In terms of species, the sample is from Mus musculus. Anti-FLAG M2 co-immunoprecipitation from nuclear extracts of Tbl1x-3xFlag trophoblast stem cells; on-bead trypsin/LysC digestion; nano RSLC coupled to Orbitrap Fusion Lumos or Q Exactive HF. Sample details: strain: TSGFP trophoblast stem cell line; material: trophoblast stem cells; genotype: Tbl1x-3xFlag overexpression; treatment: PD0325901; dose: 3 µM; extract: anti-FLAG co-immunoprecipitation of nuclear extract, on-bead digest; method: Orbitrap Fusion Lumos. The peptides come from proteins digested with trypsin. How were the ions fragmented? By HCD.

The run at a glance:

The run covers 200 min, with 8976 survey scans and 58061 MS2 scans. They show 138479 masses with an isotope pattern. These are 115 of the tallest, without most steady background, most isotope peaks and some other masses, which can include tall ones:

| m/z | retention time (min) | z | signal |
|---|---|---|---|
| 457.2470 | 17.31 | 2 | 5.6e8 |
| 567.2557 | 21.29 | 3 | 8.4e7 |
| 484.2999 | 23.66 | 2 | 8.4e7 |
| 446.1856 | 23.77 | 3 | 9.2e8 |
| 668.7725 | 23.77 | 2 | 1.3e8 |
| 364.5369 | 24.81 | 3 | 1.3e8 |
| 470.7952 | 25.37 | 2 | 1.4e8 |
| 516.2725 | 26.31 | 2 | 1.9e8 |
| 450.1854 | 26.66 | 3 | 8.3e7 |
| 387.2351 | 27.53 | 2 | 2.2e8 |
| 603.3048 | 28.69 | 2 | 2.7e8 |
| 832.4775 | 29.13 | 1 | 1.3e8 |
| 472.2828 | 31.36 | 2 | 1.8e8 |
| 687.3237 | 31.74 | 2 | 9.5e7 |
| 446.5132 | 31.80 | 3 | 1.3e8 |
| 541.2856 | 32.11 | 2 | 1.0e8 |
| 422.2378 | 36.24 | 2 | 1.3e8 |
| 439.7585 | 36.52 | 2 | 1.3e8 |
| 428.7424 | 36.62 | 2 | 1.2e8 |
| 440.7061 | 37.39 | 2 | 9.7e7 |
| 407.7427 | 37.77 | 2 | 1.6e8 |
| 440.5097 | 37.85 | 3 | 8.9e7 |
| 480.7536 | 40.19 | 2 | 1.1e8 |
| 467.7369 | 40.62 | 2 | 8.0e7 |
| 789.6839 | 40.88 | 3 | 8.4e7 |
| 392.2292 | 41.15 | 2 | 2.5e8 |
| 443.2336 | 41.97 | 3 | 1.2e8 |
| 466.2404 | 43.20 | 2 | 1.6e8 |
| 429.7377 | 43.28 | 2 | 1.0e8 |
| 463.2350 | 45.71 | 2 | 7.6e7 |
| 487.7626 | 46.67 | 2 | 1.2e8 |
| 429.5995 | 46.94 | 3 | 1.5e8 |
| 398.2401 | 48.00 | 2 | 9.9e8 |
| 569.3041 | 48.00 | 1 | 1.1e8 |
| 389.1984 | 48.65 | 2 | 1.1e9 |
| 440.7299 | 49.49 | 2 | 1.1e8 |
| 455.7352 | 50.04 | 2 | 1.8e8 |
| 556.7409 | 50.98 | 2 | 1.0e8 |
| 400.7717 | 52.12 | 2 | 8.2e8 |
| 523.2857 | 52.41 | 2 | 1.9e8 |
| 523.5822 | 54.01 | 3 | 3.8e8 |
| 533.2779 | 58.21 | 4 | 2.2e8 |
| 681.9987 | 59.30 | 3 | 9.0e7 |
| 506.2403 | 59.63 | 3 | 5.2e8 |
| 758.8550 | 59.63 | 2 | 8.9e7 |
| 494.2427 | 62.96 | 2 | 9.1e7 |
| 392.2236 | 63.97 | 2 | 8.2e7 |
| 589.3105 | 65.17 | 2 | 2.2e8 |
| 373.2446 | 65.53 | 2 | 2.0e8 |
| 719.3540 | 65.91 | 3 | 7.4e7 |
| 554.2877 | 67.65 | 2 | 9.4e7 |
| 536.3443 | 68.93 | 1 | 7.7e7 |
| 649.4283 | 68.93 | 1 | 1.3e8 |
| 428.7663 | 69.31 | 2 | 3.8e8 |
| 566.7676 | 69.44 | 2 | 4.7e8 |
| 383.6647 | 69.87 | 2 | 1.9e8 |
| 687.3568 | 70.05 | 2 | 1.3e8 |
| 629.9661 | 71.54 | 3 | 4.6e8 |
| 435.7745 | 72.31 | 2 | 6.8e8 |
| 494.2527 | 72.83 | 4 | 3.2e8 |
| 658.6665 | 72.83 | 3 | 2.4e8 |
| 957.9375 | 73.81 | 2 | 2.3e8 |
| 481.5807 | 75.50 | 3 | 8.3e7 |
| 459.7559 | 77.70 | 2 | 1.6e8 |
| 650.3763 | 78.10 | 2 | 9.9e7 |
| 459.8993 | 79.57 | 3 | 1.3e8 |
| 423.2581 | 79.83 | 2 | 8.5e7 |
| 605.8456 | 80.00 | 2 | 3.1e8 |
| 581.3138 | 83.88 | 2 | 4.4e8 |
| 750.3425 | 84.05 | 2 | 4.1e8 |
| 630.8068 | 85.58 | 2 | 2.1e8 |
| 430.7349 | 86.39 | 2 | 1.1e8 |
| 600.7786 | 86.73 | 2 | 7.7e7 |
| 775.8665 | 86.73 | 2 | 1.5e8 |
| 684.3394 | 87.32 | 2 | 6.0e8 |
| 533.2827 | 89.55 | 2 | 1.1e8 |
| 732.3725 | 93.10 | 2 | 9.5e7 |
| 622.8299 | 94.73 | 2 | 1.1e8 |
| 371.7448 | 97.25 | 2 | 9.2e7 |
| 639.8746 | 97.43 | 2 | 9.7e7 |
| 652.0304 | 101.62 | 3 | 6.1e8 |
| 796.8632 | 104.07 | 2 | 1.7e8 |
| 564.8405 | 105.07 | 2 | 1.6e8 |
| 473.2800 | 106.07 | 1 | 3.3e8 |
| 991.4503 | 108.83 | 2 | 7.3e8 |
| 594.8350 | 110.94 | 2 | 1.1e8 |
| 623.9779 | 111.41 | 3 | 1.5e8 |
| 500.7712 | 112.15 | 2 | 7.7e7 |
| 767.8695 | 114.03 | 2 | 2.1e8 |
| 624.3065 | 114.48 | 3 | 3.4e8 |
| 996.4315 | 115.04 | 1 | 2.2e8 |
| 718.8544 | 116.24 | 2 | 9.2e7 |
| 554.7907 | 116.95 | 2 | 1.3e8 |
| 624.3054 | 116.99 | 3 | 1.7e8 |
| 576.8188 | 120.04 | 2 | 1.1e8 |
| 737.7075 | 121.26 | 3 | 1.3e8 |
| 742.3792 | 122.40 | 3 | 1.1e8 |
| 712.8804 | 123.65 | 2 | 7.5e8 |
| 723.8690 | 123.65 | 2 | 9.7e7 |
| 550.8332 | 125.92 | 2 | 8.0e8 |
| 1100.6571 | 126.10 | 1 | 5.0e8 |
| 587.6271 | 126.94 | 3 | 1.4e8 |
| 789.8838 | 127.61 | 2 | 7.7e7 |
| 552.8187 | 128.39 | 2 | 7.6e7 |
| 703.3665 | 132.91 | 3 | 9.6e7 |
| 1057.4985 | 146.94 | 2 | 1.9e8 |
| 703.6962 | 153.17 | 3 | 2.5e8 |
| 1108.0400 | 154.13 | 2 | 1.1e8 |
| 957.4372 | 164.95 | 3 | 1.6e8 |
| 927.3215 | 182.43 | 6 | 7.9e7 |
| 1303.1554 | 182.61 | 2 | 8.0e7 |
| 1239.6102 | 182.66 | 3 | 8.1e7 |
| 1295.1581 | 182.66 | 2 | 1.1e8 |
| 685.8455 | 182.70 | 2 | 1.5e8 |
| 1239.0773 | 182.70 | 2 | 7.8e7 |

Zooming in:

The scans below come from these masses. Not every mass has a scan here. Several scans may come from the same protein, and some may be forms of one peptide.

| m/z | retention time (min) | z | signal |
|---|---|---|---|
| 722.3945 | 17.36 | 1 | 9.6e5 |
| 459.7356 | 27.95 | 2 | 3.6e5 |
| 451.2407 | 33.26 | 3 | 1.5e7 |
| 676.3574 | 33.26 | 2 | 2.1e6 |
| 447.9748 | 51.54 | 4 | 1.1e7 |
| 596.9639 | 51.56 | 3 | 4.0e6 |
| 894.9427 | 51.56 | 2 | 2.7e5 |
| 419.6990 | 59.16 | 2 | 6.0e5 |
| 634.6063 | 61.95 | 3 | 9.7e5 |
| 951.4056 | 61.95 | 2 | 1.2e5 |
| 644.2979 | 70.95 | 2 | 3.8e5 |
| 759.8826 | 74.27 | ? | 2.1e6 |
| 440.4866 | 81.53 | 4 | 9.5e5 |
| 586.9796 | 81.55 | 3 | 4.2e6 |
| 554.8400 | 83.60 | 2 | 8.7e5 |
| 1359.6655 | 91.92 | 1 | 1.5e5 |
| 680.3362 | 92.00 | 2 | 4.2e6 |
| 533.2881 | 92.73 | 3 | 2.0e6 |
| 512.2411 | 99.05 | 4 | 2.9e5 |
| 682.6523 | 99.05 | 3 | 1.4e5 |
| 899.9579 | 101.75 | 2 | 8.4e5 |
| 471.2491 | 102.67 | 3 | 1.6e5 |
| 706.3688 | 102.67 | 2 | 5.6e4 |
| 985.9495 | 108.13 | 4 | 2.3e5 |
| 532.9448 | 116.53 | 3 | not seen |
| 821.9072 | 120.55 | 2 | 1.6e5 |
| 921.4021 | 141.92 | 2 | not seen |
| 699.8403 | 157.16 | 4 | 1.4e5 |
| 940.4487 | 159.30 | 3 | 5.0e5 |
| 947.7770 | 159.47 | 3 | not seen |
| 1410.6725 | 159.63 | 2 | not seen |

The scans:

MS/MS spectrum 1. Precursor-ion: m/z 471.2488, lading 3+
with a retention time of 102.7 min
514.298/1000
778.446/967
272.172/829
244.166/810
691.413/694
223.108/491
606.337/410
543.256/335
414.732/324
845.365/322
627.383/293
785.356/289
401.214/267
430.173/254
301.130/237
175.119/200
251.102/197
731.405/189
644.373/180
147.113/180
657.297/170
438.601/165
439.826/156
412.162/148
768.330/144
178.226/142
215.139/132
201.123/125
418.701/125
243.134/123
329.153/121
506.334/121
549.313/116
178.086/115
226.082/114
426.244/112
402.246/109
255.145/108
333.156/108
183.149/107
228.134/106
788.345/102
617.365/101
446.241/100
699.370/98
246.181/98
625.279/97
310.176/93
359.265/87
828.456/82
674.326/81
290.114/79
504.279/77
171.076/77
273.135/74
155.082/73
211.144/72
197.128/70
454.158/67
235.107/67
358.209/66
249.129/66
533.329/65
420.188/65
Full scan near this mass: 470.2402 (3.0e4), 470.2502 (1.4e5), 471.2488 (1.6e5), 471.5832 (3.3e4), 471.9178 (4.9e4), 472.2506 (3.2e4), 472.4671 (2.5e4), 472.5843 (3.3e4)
Best candidate: HYELNQLLEPR
Certainty: 99%
What each peak is:
ion	m/z
y1	175.12
y2-NH3	255.15
y2	272.17
a2	273.14
b2	301.13
b5++	329.15
y3	401.21
b3-H2O	412.16
y7-H2O++	426.24
b3	430.17
y4	514.30
b4	543.26
y5	627.38
b5	657.30
b6-NH3	768.33
b6	785.36

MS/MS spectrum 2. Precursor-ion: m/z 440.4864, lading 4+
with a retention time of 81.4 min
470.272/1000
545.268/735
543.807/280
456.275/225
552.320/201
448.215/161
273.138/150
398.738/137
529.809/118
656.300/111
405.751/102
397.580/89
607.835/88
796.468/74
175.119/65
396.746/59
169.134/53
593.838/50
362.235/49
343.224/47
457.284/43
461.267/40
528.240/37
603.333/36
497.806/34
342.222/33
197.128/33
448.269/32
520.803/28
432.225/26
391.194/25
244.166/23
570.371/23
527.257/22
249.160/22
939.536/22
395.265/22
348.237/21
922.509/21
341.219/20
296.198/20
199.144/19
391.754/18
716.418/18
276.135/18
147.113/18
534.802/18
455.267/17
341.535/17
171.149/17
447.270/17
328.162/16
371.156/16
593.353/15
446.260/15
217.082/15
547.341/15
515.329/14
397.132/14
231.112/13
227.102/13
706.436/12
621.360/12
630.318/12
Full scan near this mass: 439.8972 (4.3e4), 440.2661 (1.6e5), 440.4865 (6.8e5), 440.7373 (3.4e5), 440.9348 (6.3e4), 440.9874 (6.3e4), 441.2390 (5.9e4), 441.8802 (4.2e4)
Best candidate: RRPSLLSEFQPGSER
Certainty: 99%
What each peak is:
ion	m/z
y1	175.12
int(SE)	217.08
y5++	273.14
int(FQ)	276.14
y6-H2O++	328.16
b6++	362.24
int(PGSE)	371.16
y3	391.19
b7-H2O++	396.75
b7++	405.75
y4	448.22
b8-H2O++	461.27
b8++	470.27
y5-H2O	527.26
y5-NH3	528.24
b9-H2O++	534.80
b9++	543.81
y5	545.27
b5-NH3	593.35
b10++	607.84
y6-NH3	656.30
b6-NH3	706.44
b8-NH3	922.51
b8	939.54

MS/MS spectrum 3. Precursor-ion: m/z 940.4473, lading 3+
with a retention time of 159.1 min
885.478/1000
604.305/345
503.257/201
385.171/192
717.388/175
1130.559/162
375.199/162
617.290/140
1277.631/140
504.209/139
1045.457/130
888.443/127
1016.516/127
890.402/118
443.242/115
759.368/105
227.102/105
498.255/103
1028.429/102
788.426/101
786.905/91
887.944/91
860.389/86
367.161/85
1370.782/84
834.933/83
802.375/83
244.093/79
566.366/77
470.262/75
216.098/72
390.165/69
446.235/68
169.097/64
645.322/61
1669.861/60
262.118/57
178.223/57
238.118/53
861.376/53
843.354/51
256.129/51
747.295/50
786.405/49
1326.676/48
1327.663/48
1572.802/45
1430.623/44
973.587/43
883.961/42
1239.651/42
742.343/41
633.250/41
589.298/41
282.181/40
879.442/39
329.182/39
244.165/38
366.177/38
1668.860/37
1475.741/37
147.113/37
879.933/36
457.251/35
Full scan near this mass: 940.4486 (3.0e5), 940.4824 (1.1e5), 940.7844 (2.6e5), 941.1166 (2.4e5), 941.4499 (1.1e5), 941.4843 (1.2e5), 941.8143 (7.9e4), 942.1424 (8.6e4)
Best candidate: NEPEYNIGQPGTEIFNMPAITGAGGGGK
Certainty: 99%
What each peak is:
ion	m/z
y1	147.11
int(PA)	169.10
a2	216.10
int(EP)	227.10
int(PGT-H2O)	238.12
b2	244.09
int(PGT)	256.13
int(FN)	262.12
int(PAI)	282.18
y5	375.20
int(PGTE)	385.17
int(PEY)	390.17
y11++	443.24
y6	446.24
int(PGTEI)	498.26
y7	503.26
int(PEYN)	504.21
y8	604.31
int(PEYNI)	617.29
b5	633.25
int(PGTEIF)	645.32
y9	717.39
b6	747.30
y10	788.43
b7-NH3	843.35
y11	885.48
y19++	887.94
y19++ 13C	888.44
y12	1016.52
b9-NH3	1028.43
b9	1045.46
y13	1130.56
y14	1277.63

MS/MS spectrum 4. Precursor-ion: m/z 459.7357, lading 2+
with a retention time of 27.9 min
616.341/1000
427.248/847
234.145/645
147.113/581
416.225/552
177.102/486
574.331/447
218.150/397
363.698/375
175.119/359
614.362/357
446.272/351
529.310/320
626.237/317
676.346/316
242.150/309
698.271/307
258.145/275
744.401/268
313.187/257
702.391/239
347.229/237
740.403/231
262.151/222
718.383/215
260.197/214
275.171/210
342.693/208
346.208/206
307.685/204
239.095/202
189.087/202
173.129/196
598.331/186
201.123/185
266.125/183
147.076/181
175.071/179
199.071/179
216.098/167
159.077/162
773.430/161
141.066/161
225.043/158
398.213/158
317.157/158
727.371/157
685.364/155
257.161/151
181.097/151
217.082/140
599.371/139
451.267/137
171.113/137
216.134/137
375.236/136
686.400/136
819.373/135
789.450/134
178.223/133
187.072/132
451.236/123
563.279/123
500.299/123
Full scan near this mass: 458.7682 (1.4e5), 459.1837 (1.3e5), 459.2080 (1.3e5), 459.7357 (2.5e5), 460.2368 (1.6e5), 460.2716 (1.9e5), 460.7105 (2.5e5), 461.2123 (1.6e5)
Best candidate: DTQQALSR
Certainty: 99%
What each peak is:
ion	m/z
y1	175.12
a2	189.09
b2-H2O	199.07
b2	217.08
y2	262.15
y6-H2O++	342.69
y3	375.24
y4	446.27
y5	574.33
y6-NH3	685.36
y6	702.39
Another precursor seems to contribute: RPVFVSSK/2 at m/z 460.27, with y1 147.11, y2 234.15, b4 500.30, b5 599.37, b6 686.40, b7 773.43

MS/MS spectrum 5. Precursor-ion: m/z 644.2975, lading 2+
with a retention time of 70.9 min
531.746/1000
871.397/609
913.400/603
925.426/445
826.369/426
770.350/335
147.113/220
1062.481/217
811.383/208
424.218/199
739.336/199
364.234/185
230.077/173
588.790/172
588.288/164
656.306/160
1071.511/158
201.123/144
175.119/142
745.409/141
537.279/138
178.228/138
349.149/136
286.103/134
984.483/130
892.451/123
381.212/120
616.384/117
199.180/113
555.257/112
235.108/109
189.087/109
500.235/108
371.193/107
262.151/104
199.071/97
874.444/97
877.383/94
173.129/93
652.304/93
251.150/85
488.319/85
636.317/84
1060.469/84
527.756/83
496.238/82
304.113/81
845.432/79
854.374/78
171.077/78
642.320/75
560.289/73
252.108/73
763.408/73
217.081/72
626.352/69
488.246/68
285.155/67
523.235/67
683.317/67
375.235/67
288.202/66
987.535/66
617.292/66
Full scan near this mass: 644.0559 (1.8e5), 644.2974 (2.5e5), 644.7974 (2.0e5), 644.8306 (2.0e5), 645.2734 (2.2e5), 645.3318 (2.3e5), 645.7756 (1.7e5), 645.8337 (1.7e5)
Best candidate: ESSLTNTMGGYK
Certainty: 99%
What each peak is:
ion	m/z
y1	147.11
a2	189.09
b2-H2O	199.07
b2	217.08
b3-H2O	286.10
b3	304.11
y4	424.22
b5-H2O	500.24
y5	555.26
y6	656.31
y7	770.35
y8-NH3	854.37
y8	871.40
y9	984.48
y10	1071.51

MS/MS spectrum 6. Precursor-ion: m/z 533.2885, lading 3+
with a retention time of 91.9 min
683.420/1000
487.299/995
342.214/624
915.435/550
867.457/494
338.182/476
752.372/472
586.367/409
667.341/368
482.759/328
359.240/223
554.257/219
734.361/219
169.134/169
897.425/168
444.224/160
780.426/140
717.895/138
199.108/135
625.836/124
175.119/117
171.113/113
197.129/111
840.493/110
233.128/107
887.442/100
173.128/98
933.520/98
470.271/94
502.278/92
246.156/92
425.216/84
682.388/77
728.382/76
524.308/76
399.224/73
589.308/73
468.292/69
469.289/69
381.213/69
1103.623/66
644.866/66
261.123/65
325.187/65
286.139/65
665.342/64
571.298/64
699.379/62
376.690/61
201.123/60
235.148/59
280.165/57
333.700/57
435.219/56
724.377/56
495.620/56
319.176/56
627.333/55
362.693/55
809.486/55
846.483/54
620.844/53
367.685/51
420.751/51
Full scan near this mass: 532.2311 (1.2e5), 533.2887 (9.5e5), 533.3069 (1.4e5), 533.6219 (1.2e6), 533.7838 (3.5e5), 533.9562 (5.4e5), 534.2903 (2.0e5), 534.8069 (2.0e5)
Best candidate: YPPHGISYPVQIAR
Certainty: 99%
What each peak is:
ion	m/z
int(PV-CO)	169.13
int(GI)	171.11
int(IS-CO)	173.13
y1	175.12
int(PV)	197.13
int(IS)	201.12
a2	233.13
y2	246.16
b2	261.12
int(PVQ)	325.19
y6-NH3++	333.70
y6++	342.21
y3	359.24
b7-H2O++	367.69
b7++	376.69
y4-H2O	469.29
y4-NH3	470.27
y4	487.30
int(PPHGI)	502.28
y5	586.37
int(PPHGIS)	589.31
y11++	620.84
b6	665.34
y6	683.42
y13++	717.90
a7	724.38
b7-H2O	734.36
b7	752.37
y7	846.48
a8	887.44
b8-H2O	897.43
b8	915.44
y8	933.52
y10	1103.62

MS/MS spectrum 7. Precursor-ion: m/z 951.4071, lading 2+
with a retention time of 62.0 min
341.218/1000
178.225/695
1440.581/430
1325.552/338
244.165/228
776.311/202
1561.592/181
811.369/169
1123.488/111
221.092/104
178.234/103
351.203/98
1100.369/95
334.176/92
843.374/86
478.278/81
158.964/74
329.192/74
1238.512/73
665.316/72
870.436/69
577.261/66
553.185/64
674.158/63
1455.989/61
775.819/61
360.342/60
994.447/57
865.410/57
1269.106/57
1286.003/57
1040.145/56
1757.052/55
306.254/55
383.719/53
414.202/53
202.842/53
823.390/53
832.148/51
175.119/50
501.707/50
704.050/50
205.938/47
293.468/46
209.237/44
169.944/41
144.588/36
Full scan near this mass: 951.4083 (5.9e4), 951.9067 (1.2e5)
Best candidate: YGLQDSDEEEEEHPPK
Certainty: 99%
What each peak is:
ion	m/z
b2	221.09
y2	244.17
b3	334.18
y3	341.22
y4	478.28
b5	577.26
y13-H2O++	775.82
y13-NH3++	776.31
y7	865.41
y8	994.45
y9	1123.49
y10	1238.51
y11	1325.55
y12	1440.58
b13	1561.59

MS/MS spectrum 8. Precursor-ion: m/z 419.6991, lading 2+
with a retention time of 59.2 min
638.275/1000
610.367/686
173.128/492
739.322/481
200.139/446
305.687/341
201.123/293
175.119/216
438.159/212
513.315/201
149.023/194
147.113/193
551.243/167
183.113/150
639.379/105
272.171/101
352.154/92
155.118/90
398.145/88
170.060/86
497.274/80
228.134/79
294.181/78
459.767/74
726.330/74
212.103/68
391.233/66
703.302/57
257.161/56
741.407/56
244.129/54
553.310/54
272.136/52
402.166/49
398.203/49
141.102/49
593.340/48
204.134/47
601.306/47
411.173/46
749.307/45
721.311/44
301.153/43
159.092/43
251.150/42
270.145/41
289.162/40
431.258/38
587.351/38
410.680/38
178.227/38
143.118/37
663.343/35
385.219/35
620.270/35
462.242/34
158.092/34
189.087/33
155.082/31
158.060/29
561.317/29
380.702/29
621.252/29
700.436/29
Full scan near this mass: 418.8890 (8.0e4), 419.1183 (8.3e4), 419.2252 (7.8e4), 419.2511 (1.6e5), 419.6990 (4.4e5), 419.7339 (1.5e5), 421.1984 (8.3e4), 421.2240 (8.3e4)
Best candidate: VTSLC(mmts)NR
Certainty: 99%
What each peak is:
ion	m/z
y1-NH3	158.09
a2	173.13
y1	175.12
b2-H2O	183.11
int(TS)	189.09
b2	201.12
b3-H2O	270.15
y2-NH3	272.14
y2	289.16
y3	438.16
y4	551.24
y5-H2O	620.27
y5-NH3	621.25
y5	638.28
y6-H2O	721.31
y6	739.32

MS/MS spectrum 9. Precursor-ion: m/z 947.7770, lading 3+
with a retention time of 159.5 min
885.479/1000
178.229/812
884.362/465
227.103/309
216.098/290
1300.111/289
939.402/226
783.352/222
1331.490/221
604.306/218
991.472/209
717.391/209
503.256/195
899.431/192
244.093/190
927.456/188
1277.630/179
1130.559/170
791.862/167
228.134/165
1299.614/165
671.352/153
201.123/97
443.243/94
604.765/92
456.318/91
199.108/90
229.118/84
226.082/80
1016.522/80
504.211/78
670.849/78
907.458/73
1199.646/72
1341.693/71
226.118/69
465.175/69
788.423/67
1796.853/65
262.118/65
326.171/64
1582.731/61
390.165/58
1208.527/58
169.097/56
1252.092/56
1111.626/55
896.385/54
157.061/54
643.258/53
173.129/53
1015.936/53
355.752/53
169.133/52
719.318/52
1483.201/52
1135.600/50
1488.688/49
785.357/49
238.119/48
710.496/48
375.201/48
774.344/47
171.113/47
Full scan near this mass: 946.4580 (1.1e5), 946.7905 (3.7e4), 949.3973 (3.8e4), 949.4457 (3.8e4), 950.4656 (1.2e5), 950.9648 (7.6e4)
Best candidate: NEPEYNIGQPGTEIFNMPAITGAGGGGK, carrying a sodium ion in place of a proton (+21.982 Da) at an undetermined site
Certainty: 40%
Runners-up: anything else (60%)
What each peak is:
ion	m/z
a2	216.10
b2-H2O	226.08
b2	244.09
y5	375.20
int(PEY)	390.17
y11++	443.24
y7	503.26
int(PEYN)	504.21
y8	604.31
y9	717.39
y10	788.42
y11	885.48
y21++	991.47
y12	1016.52
y13	1130.56
y14	1277.63
y26++	1299.61
y26++ 13C	1300.11
y19	1796.85

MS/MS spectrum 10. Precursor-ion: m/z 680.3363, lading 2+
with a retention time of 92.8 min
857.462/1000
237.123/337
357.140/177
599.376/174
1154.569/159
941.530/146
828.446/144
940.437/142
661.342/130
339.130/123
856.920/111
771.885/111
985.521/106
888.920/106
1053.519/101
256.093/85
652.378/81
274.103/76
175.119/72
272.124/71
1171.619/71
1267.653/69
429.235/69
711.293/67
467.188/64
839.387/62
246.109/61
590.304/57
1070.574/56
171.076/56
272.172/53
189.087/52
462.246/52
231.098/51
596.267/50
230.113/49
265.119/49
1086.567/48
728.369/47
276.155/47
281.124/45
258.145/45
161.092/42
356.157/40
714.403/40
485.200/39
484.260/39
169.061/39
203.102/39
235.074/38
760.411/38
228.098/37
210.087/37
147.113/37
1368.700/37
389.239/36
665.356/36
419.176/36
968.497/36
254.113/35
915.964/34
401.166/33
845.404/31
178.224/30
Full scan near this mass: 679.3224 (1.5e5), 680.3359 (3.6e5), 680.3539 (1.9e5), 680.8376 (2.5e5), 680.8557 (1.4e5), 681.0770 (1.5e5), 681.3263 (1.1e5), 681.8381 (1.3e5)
Best candidate: (ac)-SGSTQPVAQTWR
Certainty: 99%
What each peak is:
ion	m/z
b2-H2O	169.06
y1	175.12
a3	246.11
b3-H2O	256.09
b3	274.10
b4-H2O	357.14
y7++	429.24
y3	462.25
y8-H2O++	484.26
b5-H2O	485.20
y4	590.30
y5	661.34
y6	760.41
y7	857.46
y8-NH3	968.50
y8	985.52
y9	1086.57
Another precursor seems to contribute: STTELNDPLIEK/2 at m/z 680.35, with y1 147.11, b2 189.09, y2 276.16, y3 389.24, b4 419.18, y5 599.38, y6 714.40, y7 828.45, y8 941.53, y9 1070.57, y10 1171.62

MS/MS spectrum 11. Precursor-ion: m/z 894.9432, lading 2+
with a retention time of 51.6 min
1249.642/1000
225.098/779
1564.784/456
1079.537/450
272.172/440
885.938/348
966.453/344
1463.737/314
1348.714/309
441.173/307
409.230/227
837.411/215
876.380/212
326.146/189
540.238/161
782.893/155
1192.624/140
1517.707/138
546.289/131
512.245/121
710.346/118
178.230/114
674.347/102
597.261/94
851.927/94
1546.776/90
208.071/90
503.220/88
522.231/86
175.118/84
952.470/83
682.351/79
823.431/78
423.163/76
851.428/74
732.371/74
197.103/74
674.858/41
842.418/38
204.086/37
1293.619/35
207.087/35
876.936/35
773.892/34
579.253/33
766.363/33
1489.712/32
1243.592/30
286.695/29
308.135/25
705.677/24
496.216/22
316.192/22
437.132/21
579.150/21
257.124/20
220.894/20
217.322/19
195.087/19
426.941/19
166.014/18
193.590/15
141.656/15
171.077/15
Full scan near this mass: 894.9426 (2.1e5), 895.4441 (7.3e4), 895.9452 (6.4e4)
Best candidate: SHTDVGLLEYQHHPR
Certainty: 99%
What each peak is:
ion	m/z
y1	175.12
a2	197.10
b2-H2O	207.09
b2	225.10
y2	272.17
b3-H2O	308.14
b3	326.15
y3	409.23
b4-H2O	423.16
b4	441.17
a5	512.25
b5-H2O	522.23
b5	540.24
y4	546.29
b6-H2O	579.25
b6	597.26
y5	674.35
y11++	674.86
a7	682.35
b7	710.35
y12++	732.37
y13-H2O++	773.89
y13++	782.89
b8	823.43
y6	837.41
y14-H2O++	842.42
y14++	851.43
y14++ 13C	851.93
precursor-H2O++	885.94
b9	952.47
y7	966.45
y8	1079.54
y9	1192.62
b11	1243.59
y10	1249.64
y11	1348.71
y12	1463.74
a13	1489.71
b13	1517.71
y13-H2O	1546.78
y13	1564.78

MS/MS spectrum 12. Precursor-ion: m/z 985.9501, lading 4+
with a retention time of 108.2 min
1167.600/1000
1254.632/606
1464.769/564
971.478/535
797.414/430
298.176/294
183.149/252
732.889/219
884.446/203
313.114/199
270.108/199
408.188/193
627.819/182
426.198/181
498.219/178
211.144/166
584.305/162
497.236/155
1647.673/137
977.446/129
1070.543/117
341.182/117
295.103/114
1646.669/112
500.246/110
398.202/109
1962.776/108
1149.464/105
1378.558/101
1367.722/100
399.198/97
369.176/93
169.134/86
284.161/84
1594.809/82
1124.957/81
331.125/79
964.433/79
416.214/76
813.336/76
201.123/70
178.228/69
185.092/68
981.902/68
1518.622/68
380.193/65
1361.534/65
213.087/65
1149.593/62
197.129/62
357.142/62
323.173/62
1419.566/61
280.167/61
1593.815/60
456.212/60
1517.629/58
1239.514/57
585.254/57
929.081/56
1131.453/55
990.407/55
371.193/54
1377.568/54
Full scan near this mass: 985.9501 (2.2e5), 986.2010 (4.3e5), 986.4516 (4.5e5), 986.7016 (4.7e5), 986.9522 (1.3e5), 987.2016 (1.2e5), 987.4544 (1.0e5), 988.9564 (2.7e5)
Best candidate: EGGSLANDSPGDGYHSGAGYSPDGVEPISPVSSPSLTHDK
Certainty: 90%
What each peak is:
ion	m/z
int(PV-CO)	169.13
int(PI-CO)	183.15
int(SP)	185.09
int(PV)	197.13
int(SL)	201.12
int(PI)	211.14
int(PD)	213.09
int(PGD)	270.11
int(PIS-H2O)	280.17
int(SPV)	284.16
int(PIS)	298.18
b4-H2O	313.11
b4	331.13
int(DSPG)	357.14
int(PDGV)	369.18
int(SPVS)	371.19
y3	399.20
b5-H2O	426.20
b6-H2O	497.24
int(PDGVE)	498.22
y4	500.25
y11++	584.31
y12++	627.82
y14++	732.89
y7	797.41
b9-H2O	813.34
y8	884.45
y9	971.48
b21++	990.41
y10	1070.54
b24++	1124.96
y11-H2O	1149.59
y11	1167.60
y12	1254.63
y13	1367.72
y14	1464.77
y15	1593.82
y15 13C	1594.81
b21-NH3	1962.78

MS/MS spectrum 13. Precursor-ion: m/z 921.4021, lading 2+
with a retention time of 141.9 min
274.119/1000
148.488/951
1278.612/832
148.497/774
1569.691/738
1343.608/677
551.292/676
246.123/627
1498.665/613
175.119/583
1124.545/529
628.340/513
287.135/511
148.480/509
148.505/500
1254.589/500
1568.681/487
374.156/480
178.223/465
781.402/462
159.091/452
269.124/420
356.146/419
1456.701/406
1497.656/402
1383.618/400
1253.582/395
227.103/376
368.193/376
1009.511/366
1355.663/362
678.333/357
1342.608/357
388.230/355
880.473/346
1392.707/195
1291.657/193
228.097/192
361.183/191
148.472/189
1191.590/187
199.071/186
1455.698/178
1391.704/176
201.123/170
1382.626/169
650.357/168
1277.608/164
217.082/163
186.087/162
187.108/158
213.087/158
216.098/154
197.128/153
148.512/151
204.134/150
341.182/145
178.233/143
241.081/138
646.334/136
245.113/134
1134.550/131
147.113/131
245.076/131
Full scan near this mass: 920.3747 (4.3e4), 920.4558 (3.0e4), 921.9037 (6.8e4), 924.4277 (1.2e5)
Best candidate: SWADEEDEVMVYGGVR
Certainty: 99%
What each peak is:
ion	m/z
Imm-W	159.09
y1	175.12
a2	246.12
b2	274.12
y4	388.23
y5	551.29
y6	650.36
y7	781.40
y8	880.47
y9	1009.51
y10	1124.55
y11	1253.58
y11 13C	1254.59
y12	1382.63
y13	1497.66
y13 13C	1498.67
y14	1568.68
y14 13C	1569.69

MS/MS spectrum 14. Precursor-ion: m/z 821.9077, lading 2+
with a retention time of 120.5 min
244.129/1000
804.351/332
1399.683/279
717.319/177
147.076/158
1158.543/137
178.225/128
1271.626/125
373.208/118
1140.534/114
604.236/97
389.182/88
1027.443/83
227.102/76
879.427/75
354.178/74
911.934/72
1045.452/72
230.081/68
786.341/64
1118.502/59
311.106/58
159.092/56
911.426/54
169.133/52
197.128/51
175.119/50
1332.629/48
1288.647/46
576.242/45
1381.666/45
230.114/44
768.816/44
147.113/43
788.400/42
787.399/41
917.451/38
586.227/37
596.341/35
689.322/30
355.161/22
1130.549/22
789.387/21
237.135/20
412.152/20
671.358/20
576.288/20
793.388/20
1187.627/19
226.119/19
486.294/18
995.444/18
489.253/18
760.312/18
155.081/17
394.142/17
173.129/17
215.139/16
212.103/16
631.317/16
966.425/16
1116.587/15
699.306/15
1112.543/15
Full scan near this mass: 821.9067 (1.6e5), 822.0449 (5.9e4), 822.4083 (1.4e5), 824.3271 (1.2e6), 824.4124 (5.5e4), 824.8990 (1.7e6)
Best candidate: DYTSHLSPGSIIQPQ
Certainty: 99%
What each peak is:
ion	m/z
y1	147.08
int(PG)	155.08
y2-H2O	226.12
y2-NH3	227.10
y2	244.13
y3-H2O	354.18
y3-NH3	355.16
a5	576.24
b5-H2O	586.23
int(PGSIIQ)	596.34
b5	604.24
a6	689.32
b6-H2O	699.31
b6	717.32
b7-H2O	786.34
b7	804.35
b10-H2O	1027.44
b10	1045.45
a11	1130.55
b11-H2O	1140.53
b11	1158.54
b12	1271.63
b13-H2O	1381.67
b13	1399.68

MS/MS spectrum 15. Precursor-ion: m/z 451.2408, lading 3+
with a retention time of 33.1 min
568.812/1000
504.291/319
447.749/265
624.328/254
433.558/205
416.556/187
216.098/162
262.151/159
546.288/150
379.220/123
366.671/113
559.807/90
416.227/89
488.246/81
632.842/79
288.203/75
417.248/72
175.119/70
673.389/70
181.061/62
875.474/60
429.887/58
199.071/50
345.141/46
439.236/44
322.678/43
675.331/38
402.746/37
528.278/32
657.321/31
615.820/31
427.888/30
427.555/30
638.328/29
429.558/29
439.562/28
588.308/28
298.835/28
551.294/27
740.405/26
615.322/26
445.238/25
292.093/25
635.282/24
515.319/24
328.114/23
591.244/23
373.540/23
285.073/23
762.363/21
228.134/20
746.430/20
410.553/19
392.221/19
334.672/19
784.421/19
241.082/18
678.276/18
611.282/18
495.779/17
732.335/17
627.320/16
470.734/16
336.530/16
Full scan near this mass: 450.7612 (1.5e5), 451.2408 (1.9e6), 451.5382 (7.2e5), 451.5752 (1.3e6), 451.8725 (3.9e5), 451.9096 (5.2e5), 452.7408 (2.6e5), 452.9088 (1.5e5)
Best candidate: SQELHLRPESR
Certainty: 99%
What each peak is:
ion	m/z
y1	175.12
b2-NH3	199.07
b2	216.10
y2	262.15
y5++	322.68
b3-NH3	328.11
y8+++	336.53
b3	345.14
y6++	379.22
y7-NH3++	439.24
precursor-H2O+++	445.24
y7++	447.75
y4	488.25
y8-NH3++	495.78
y8++	504.29
y9-H2O++	559.81
y9++	568.81
y10-NH3++	624.33
y5-NH3	627.32
y10++	632.84
y6-NH3	740.41

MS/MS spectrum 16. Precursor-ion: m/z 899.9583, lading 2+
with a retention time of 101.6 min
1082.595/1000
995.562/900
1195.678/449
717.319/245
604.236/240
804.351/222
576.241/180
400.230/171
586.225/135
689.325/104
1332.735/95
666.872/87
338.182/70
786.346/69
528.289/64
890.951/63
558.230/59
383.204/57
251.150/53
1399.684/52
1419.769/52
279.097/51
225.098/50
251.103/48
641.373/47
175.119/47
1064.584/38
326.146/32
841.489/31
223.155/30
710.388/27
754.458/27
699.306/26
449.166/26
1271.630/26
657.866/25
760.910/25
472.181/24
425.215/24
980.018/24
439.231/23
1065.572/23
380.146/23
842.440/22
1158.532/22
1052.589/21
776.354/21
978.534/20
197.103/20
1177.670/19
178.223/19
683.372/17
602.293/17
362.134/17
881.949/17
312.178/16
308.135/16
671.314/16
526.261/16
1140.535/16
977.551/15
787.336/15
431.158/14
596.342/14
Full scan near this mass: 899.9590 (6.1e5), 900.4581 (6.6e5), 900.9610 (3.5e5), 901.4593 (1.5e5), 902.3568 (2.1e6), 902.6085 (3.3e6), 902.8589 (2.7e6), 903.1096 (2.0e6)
Compared with scan 14, the neutral mass is about 156.10 Da heavier. Shared peaks include scan 14's b5, b6, b7, b11, b12 and b13. Moved by the same mass: that scan's y2 to 400.23 (y3 here).
Best candidate: DYTSHLSPGSIIQPQR
Certainty: 99%
What each peak is:
ion	m/z
y1	175.12
int(SH-CO)	197.10
int(HL-CO)	223.16
int(SH)	225.10
a2	251.10
int(HL)	251.15
b2	279.10
int(TSH-H2O)	308.14
int(TSH)	326.15
int(SHL)	338.18
b3-H2O	362.13
b3	380.15
y3-NH3	383.20
y3	400.23
int(SHLS)	425.22
int(TSHL)	439.23
b4-H2O	449.17
y4	528.29
a5	576.24
b5-H2O	586.23
int(PGSIIQ)	596.34
b5	604.24
y5	641.37
y12-H2O++	657.87
y12++	666.87
a6	689.33
b6-H2O	699.31
y13++	710.39
b6	717.32
y6	754.46
y14++	760.91
a7	776.35
b7-H2O	786.35
b7	804.35
y7	841.49
y15++	842.44
precursor-H2O++	890.95
y9-H2O	977.55
y9-NH3	978.53
y9	995.56
y10-H2O	1064.58
y10-NH3	1065.57
y10	1082.60
b11-H2O	1140.54
b11	1158.53
y11-H2O	1177.67
y11	1195.68
b12	1271.63
y12	1332.74
b13	1399.68
y13	1419.77

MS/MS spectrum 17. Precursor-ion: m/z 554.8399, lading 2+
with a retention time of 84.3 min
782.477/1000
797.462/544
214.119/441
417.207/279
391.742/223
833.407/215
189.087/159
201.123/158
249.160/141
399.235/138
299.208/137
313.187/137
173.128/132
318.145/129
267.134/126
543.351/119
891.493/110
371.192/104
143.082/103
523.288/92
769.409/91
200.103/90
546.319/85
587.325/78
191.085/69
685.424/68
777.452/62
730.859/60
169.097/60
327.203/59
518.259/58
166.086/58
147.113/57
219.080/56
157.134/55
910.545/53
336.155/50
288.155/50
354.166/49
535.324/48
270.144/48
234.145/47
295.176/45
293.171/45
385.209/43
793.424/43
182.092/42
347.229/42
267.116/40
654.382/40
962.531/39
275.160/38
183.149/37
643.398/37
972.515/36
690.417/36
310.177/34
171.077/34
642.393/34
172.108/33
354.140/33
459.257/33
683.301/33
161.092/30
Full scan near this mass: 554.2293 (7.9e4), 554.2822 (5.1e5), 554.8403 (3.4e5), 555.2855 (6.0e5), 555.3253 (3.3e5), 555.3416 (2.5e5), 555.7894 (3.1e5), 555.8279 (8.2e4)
Best candidate: AAAIPPIQVTK
Certainty: 99%
What each peak is:
ion	m/z
b2	143.08
y1	147.11
b3	214.12
a4	299.21
b4	327.20
y3	347.23
y7++	391.74
int(PPIQV)	535.32
y6	685.42
y7	782.48

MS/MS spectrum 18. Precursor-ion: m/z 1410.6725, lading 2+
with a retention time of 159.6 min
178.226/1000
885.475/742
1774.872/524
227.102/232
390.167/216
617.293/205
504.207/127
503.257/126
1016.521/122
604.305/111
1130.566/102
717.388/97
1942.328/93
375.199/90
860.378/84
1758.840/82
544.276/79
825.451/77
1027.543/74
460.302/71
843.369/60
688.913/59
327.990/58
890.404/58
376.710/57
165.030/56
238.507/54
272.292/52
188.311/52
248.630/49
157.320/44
Best candidate: NEPEYNIGQPGTEIFNMPAITGAGGGGK via the M+1 peak
Certainty: 90%
What each peak is:
ion	m/z
int(EP)	227.10
y5	375.20
int(PEY)	390.17
y7	503.26
int(PEYN)	504.21
y8	604.31
int(PEYNI)	617.29
y9	717.39
b7	860.38
y11	885.48
y12	1016.52
y13	1130.57
y19	1774.87

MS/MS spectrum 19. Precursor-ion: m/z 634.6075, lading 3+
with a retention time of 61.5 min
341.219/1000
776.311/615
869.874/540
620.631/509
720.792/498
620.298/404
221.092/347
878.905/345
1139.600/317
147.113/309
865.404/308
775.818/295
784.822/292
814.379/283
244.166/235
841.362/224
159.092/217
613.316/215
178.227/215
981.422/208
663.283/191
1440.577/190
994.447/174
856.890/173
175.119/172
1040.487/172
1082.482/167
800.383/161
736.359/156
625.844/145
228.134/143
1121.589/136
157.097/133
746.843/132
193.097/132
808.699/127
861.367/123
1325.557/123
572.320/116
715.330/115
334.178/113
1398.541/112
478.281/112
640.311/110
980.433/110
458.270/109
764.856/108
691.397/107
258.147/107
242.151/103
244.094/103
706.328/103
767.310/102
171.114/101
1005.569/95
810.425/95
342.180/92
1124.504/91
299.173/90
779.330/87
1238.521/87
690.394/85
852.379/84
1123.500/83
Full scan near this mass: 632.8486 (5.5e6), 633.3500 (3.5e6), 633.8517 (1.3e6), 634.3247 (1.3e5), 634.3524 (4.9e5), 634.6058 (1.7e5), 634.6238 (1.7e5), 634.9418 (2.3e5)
Same neutral mass as scan 7, at another charge and at about the same time. The peaks in common include scan 7's y3, y4, y7, y8, y9, y10, y11 and y12.
Best candidate: YGLQDSDEEEEEHPPK
Certainty: 99%
What each peak is:
ion	m/z
y1	147.11
y3++	171.11
a2	193.10
b2	221.09
int(LQ)	242.15
int(QD)	244.09
y2	244.17
int(GLQ)	299.17
b3	334.18
y3	341.22
y4	478.28
y11++	663.28
y12++	720.79
y6	736.36
y13-H2O++	775.82
y13-NH3++	776.31
b7	779.33
y13++	784.82
y14++	841.36
y15-NH3++	861.37
y7	865.40
y15++	869.87
y8	994.45
y9	1123.50
y9 13C	1124.50
y10	1238.52
y11	1325.56
y12	1440.58

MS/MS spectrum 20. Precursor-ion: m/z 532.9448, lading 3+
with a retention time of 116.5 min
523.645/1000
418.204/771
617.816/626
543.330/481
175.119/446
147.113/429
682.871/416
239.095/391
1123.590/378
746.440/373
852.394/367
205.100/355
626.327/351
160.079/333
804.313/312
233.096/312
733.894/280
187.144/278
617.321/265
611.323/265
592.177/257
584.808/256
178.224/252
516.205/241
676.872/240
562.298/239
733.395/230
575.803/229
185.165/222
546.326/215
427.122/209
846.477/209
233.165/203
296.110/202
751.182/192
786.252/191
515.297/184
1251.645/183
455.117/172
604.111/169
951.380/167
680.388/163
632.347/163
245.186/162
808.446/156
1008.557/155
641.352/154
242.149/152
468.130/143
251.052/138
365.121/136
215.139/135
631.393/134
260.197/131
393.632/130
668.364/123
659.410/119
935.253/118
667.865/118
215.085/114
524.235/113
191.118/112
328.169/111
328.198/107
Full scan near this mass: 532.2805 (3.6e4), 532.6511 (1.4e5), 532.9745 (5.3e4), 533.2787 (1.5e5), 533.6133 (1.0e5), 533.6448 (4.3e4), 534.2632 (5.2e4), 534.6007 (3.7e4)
Best candidate: MTIQDSLQHPWIK
Certainty: 99%
What each peak is:
ion	m/z
y1	147.11
a2	205.10
b2-H2O	215.09
b2	233.10
y2	260.20
b3-H2O	328.17
y4	543.33
y9++	562.30
y10-H2O++	617.32
y10-NH3++	617.82
y10++	626.33
y5	680.39
y11++	682.87
y12++	733.40
y12++ 13C	733.89
y6	808.45
y8	1008.56
y9	1123.59
y10	1251.65

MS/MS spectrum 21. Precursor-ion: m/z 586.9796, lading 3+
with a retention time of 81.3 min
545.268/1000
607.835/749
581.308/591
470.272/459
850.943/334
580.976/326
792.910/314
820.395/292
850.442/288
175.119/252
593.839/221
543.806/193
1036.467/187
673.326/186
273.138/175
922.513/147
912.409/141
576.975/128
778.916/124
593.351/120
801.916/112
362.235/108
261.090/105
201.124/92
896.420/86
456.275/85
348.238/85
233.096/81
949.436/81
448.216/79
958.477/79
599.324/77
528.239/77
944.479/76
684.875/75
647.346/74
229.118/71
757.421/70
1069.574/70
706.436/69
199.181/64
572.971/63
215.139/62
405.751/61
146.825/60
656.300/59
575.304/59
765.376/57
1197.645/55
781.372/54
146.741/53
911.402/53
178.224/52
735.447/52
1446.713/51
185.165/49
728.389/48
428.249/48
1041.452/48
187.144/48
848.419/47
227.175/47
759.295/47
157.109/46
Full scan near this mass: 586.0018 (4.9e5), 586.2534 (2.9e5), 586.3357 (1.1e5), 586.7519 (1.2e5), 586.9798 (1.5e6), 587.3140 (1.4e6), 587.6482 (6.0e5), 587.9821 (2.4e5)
Same neutral mass as scan 2, in a different charge state and at about the same time. Recurring here: scan 2's b7++, b8++, b9++, b10++, y1, y4, y5 and y5++.
Best candidate: RRPSLLSEFQPGSER
Certainty: 99%
What each peak is:
ion	m/z
b2++	157.11
y1	175.12
int(LL-CO)	199.18
int(SL)	201.12
int(LL)	227.18
y5++	273.14
b6++	362.24
b7++	405.75
y4	448.22
b8++	470.27
y5-NH3	528.24
b9++	543.81
y5	545.27
precursor-H2O+++	580.98
precursor-NH3+++	581.31
b5-NH3	593.35
b10-NH3++	599.32
b10++	607.84
y6-NH3	656.30
y6	673.33
b12++	684.88
b6-NH3	706.44
b13++	728.39
b14++	792.91
y14++	801.92
y7	820.40
b8-NH3	922.51
y8	949.44
y9	1036.47
b9-NH3	1069.57
b10-NH3	1197.65
y13	1446.71

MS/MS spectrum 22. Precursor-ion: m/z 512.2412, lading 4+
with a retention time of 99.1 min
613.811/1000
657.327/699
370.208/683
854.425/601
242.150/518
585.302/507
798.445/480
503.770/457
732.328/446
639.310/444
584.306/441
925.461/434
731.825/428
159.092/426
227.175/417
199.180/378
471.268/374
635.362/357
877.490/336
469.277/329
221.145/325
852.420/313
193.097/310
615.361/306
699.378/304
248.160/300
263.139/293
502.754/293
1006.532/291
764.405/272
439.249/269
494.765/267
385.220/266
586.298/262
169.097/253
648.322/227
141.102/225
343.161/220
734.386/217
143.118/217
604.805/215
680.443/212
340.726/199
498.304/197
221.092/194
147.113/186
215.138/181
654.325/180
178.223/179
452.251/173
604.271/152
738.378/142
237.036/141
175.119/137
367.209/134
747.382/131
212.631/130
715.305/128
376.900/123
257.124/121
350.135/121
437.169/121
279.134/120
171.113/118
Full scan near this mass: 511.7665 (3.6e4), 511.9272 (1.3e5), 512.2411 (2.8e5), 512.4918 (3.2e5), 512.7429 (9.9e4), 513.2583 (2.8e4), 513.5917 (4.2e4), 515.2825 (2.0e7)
Best candidate: IQQVDC(mmts)SGYELEHLHTK
Certainty: 99%
What each peak is:
ion	m/z
y1	147.11
int(GY-CO)	193.10
int(GY)	221.09
int(C(mmts)S)	237.04
b2	242.15
y2	248.16
int(QQ)	257.12
int(QVD)	343.16
int(GYE)	350.14
y3-H2O	367.21
b3	370.21
y3	385.22
int(SGYE)	437.17
y7++	439.25
b4-NH3	452.25
b4	469.28
y8-H2O++	494.77
y4	498.30
y8++	503.77
b5	584.31
y9++	585.30
y10-H2O++	604.81
y10++	613.81
y5	635.36
y11-H2O++	648.32
y11++	657.33
y12++	731.83
y12++ 13C	732.33
y6-NH3	747.38
y6	764.41
y7	877.49
y8	1006.53

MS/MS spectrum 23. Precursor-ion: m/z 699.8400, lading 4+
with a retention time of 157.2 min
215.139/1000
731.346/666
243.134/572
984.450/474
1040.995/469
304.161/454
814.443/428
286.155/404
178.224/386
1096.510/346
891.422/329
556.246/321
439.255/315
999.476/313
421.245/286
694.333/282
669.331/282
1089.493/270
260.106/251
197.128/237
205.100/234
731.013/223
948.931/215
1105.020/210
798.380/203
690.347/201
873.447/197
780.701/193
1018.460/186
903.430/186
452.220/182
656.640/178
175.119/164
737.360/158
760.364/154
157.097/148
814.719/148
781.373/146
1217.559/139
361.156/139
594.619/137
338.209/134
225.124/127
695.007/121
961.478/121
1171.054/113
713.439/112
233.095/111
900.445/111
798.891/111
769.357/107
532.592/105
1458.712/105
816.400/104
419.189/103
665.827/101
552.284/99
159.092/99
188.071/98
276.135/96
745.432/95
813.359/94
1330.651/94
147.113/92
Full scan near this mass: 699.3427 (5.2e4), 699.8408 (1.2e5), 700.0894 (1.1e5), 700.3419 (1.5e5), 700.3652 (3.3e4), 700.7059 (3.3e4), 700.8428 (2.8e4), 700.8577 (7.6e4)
Best candidate: ELLTMQLADWHQLQADSFIHDER
Certainty: 99%
What each peak is:
ion	m/z
Imm-W	159.09
y1	175.12
int(TM-CO)	205.10
a2	215.14
b2-H2O	225.12
int(TM)	233.10
b2	243.13
int(MQ)	260.11
y2-H2O	286.16
y2	304.16
b3-H2O	338.21
int(TMQ)	361.16
y3	419.19
b4-H2O	439.26
y7++	452.22
y13+++	532.59
y4	556.25
y14+++	594.62
y16+++	656.64
y11++	665.83
y5	669.33
y17+++	694.33
y19+++	780.70
y13++	798.38
y6	816.40
y14++	891.42
y7	903.43
y15++	948.93
y16++	984.45
y8	1018.46
y17++	1041.00
y9	1089.49
y18-NH3++	1096.51
y18++	1105.02
y10	1217.56
y11	1330.65
y12	1458.71

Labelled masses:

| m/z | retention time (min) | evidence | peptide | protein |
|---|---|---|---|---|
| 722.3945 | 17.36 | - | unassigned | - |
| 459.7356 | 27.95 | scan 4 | DTQQALSR | Dapk1 |
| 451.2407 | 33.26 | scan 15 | SQELHLRPESR | Ncor2 |
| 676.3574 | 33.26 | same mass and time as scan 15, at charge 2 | SQELHLRPESR | Ncor2 |
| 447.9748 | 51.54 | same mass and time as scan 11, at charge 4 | SHTDVGLLEYQHHPR | Ncor2 |
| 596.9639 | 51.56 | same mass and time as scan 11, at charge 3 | SHTDVGLLEYQHHPR | Ncor2 |
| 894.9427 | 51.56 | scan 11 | SHTDVGLLEYQHHPR | Ncor2 |
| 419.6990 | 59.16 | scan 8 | VTSLC(mmts)NR | Nup98 |
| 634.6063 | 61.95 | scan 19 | YGLQDSDEEEEEHPPK | Nup98 |
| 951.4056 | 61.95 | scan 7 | YGLQDSDEEEEEHPPK | Nup98 |
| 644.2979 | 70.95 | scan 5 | ESSLTNTMGGYK | Dapk1 |
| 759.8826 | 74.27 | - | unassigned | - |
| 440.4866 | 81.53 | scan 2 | RRPSLLSEFQPGSER | Ncor2 |
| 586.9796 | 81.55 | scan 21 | RRPSLLSEFQPGSER | Ncor2 |
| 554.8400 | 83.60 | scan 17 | AAAIPPIQVTK | a variant or close relative of Ncor2 |
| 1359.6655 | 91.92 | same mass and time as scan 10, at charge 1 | (ac)-SGSTQPVAQTWR | Ncor2 |
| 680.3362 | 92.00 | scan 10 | (ac)-SGSTQPVAQTWR | Ncor2 |
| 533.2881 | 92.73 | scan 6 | YPPHGISYPVQIAR | Ncor2 |
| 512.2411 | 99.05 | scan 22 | IQQVDC(mmts)SGYELEHLHTK | Nup98 |
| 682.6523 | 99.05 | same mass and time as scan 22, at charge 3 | IQQVDC(mmts)SGYELEHLHTK | Nup98 |
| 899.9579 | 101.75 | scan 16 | DYTSHLSPGSIIQPQR | Ncor2 |
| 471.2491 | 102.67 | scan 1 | HYELNQLLEPR | Nup98 |
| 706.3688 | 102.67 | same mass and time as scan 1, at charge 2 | HYELNQLLEPR | Nup98 |
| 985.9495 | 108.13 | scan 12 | EGGSLANDSPGDGYHSGAGYSPDGVEPISPVSSPSLTHDK | a variant or close relative of Ncor2 |
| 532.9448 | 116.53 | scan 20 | MTIQDSLQHPWIK | Dapk1 |
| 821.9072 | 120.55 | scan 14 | DYTSHLSPGSIIQPQ | Ncor2 |
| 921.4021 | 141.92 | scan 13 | SWADEEDEVMVYGGVR | Dapk1 |
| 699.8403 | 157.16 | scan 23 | ELLTMQLADWHQLQADSFIHDER | Nup98 |
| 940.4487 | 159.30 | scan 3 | NEPEYNIGQPGTEIFNMPAITGAGGGGK | a variant or close relative of Ncor2 |
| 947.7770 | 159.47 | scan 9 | NEPEYNIGQPGTEIFNMPAITGAGGGGK with a sodium ion in place of a proton (+21.982 Da); the site is not settled (only a guess) | a variant or close relative of Ncor2, if the peptide is right |
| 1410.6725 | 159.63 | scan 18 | NEPEYNIGQPGTEIFNMPAITGAGGGGK via the M+1 peak | a variant or close relative of Ncor2 |

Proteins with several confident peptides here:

- Scans 1, 7, 8, 19, 22 and 23: 5 peptides of Nuclear pore complex protein Nup98-Nup96 (Nup98, Q6PFD9). These scans cover residues 883-898, 1372-1394, 1502-1512 and 1705-1728 of its 1816 residues.
- Scans 2, 3, 6, 10, 11, 12, 14, 15, 16, 17, 18 and 21: 10 peptides of Nuclear receptor corepressor 2 (Ncor2, Q9WU42) or of its close relatives. Scan 9 may belong here too.
- Scans 4, 5, 13 and 20: 4 peptides of Death-associated protein kinase 1 (Dapk1, Q80YE7). These scans cover residues 264-276, 279-286, 1115-1130 and 1265-1276 of its 1442 residues.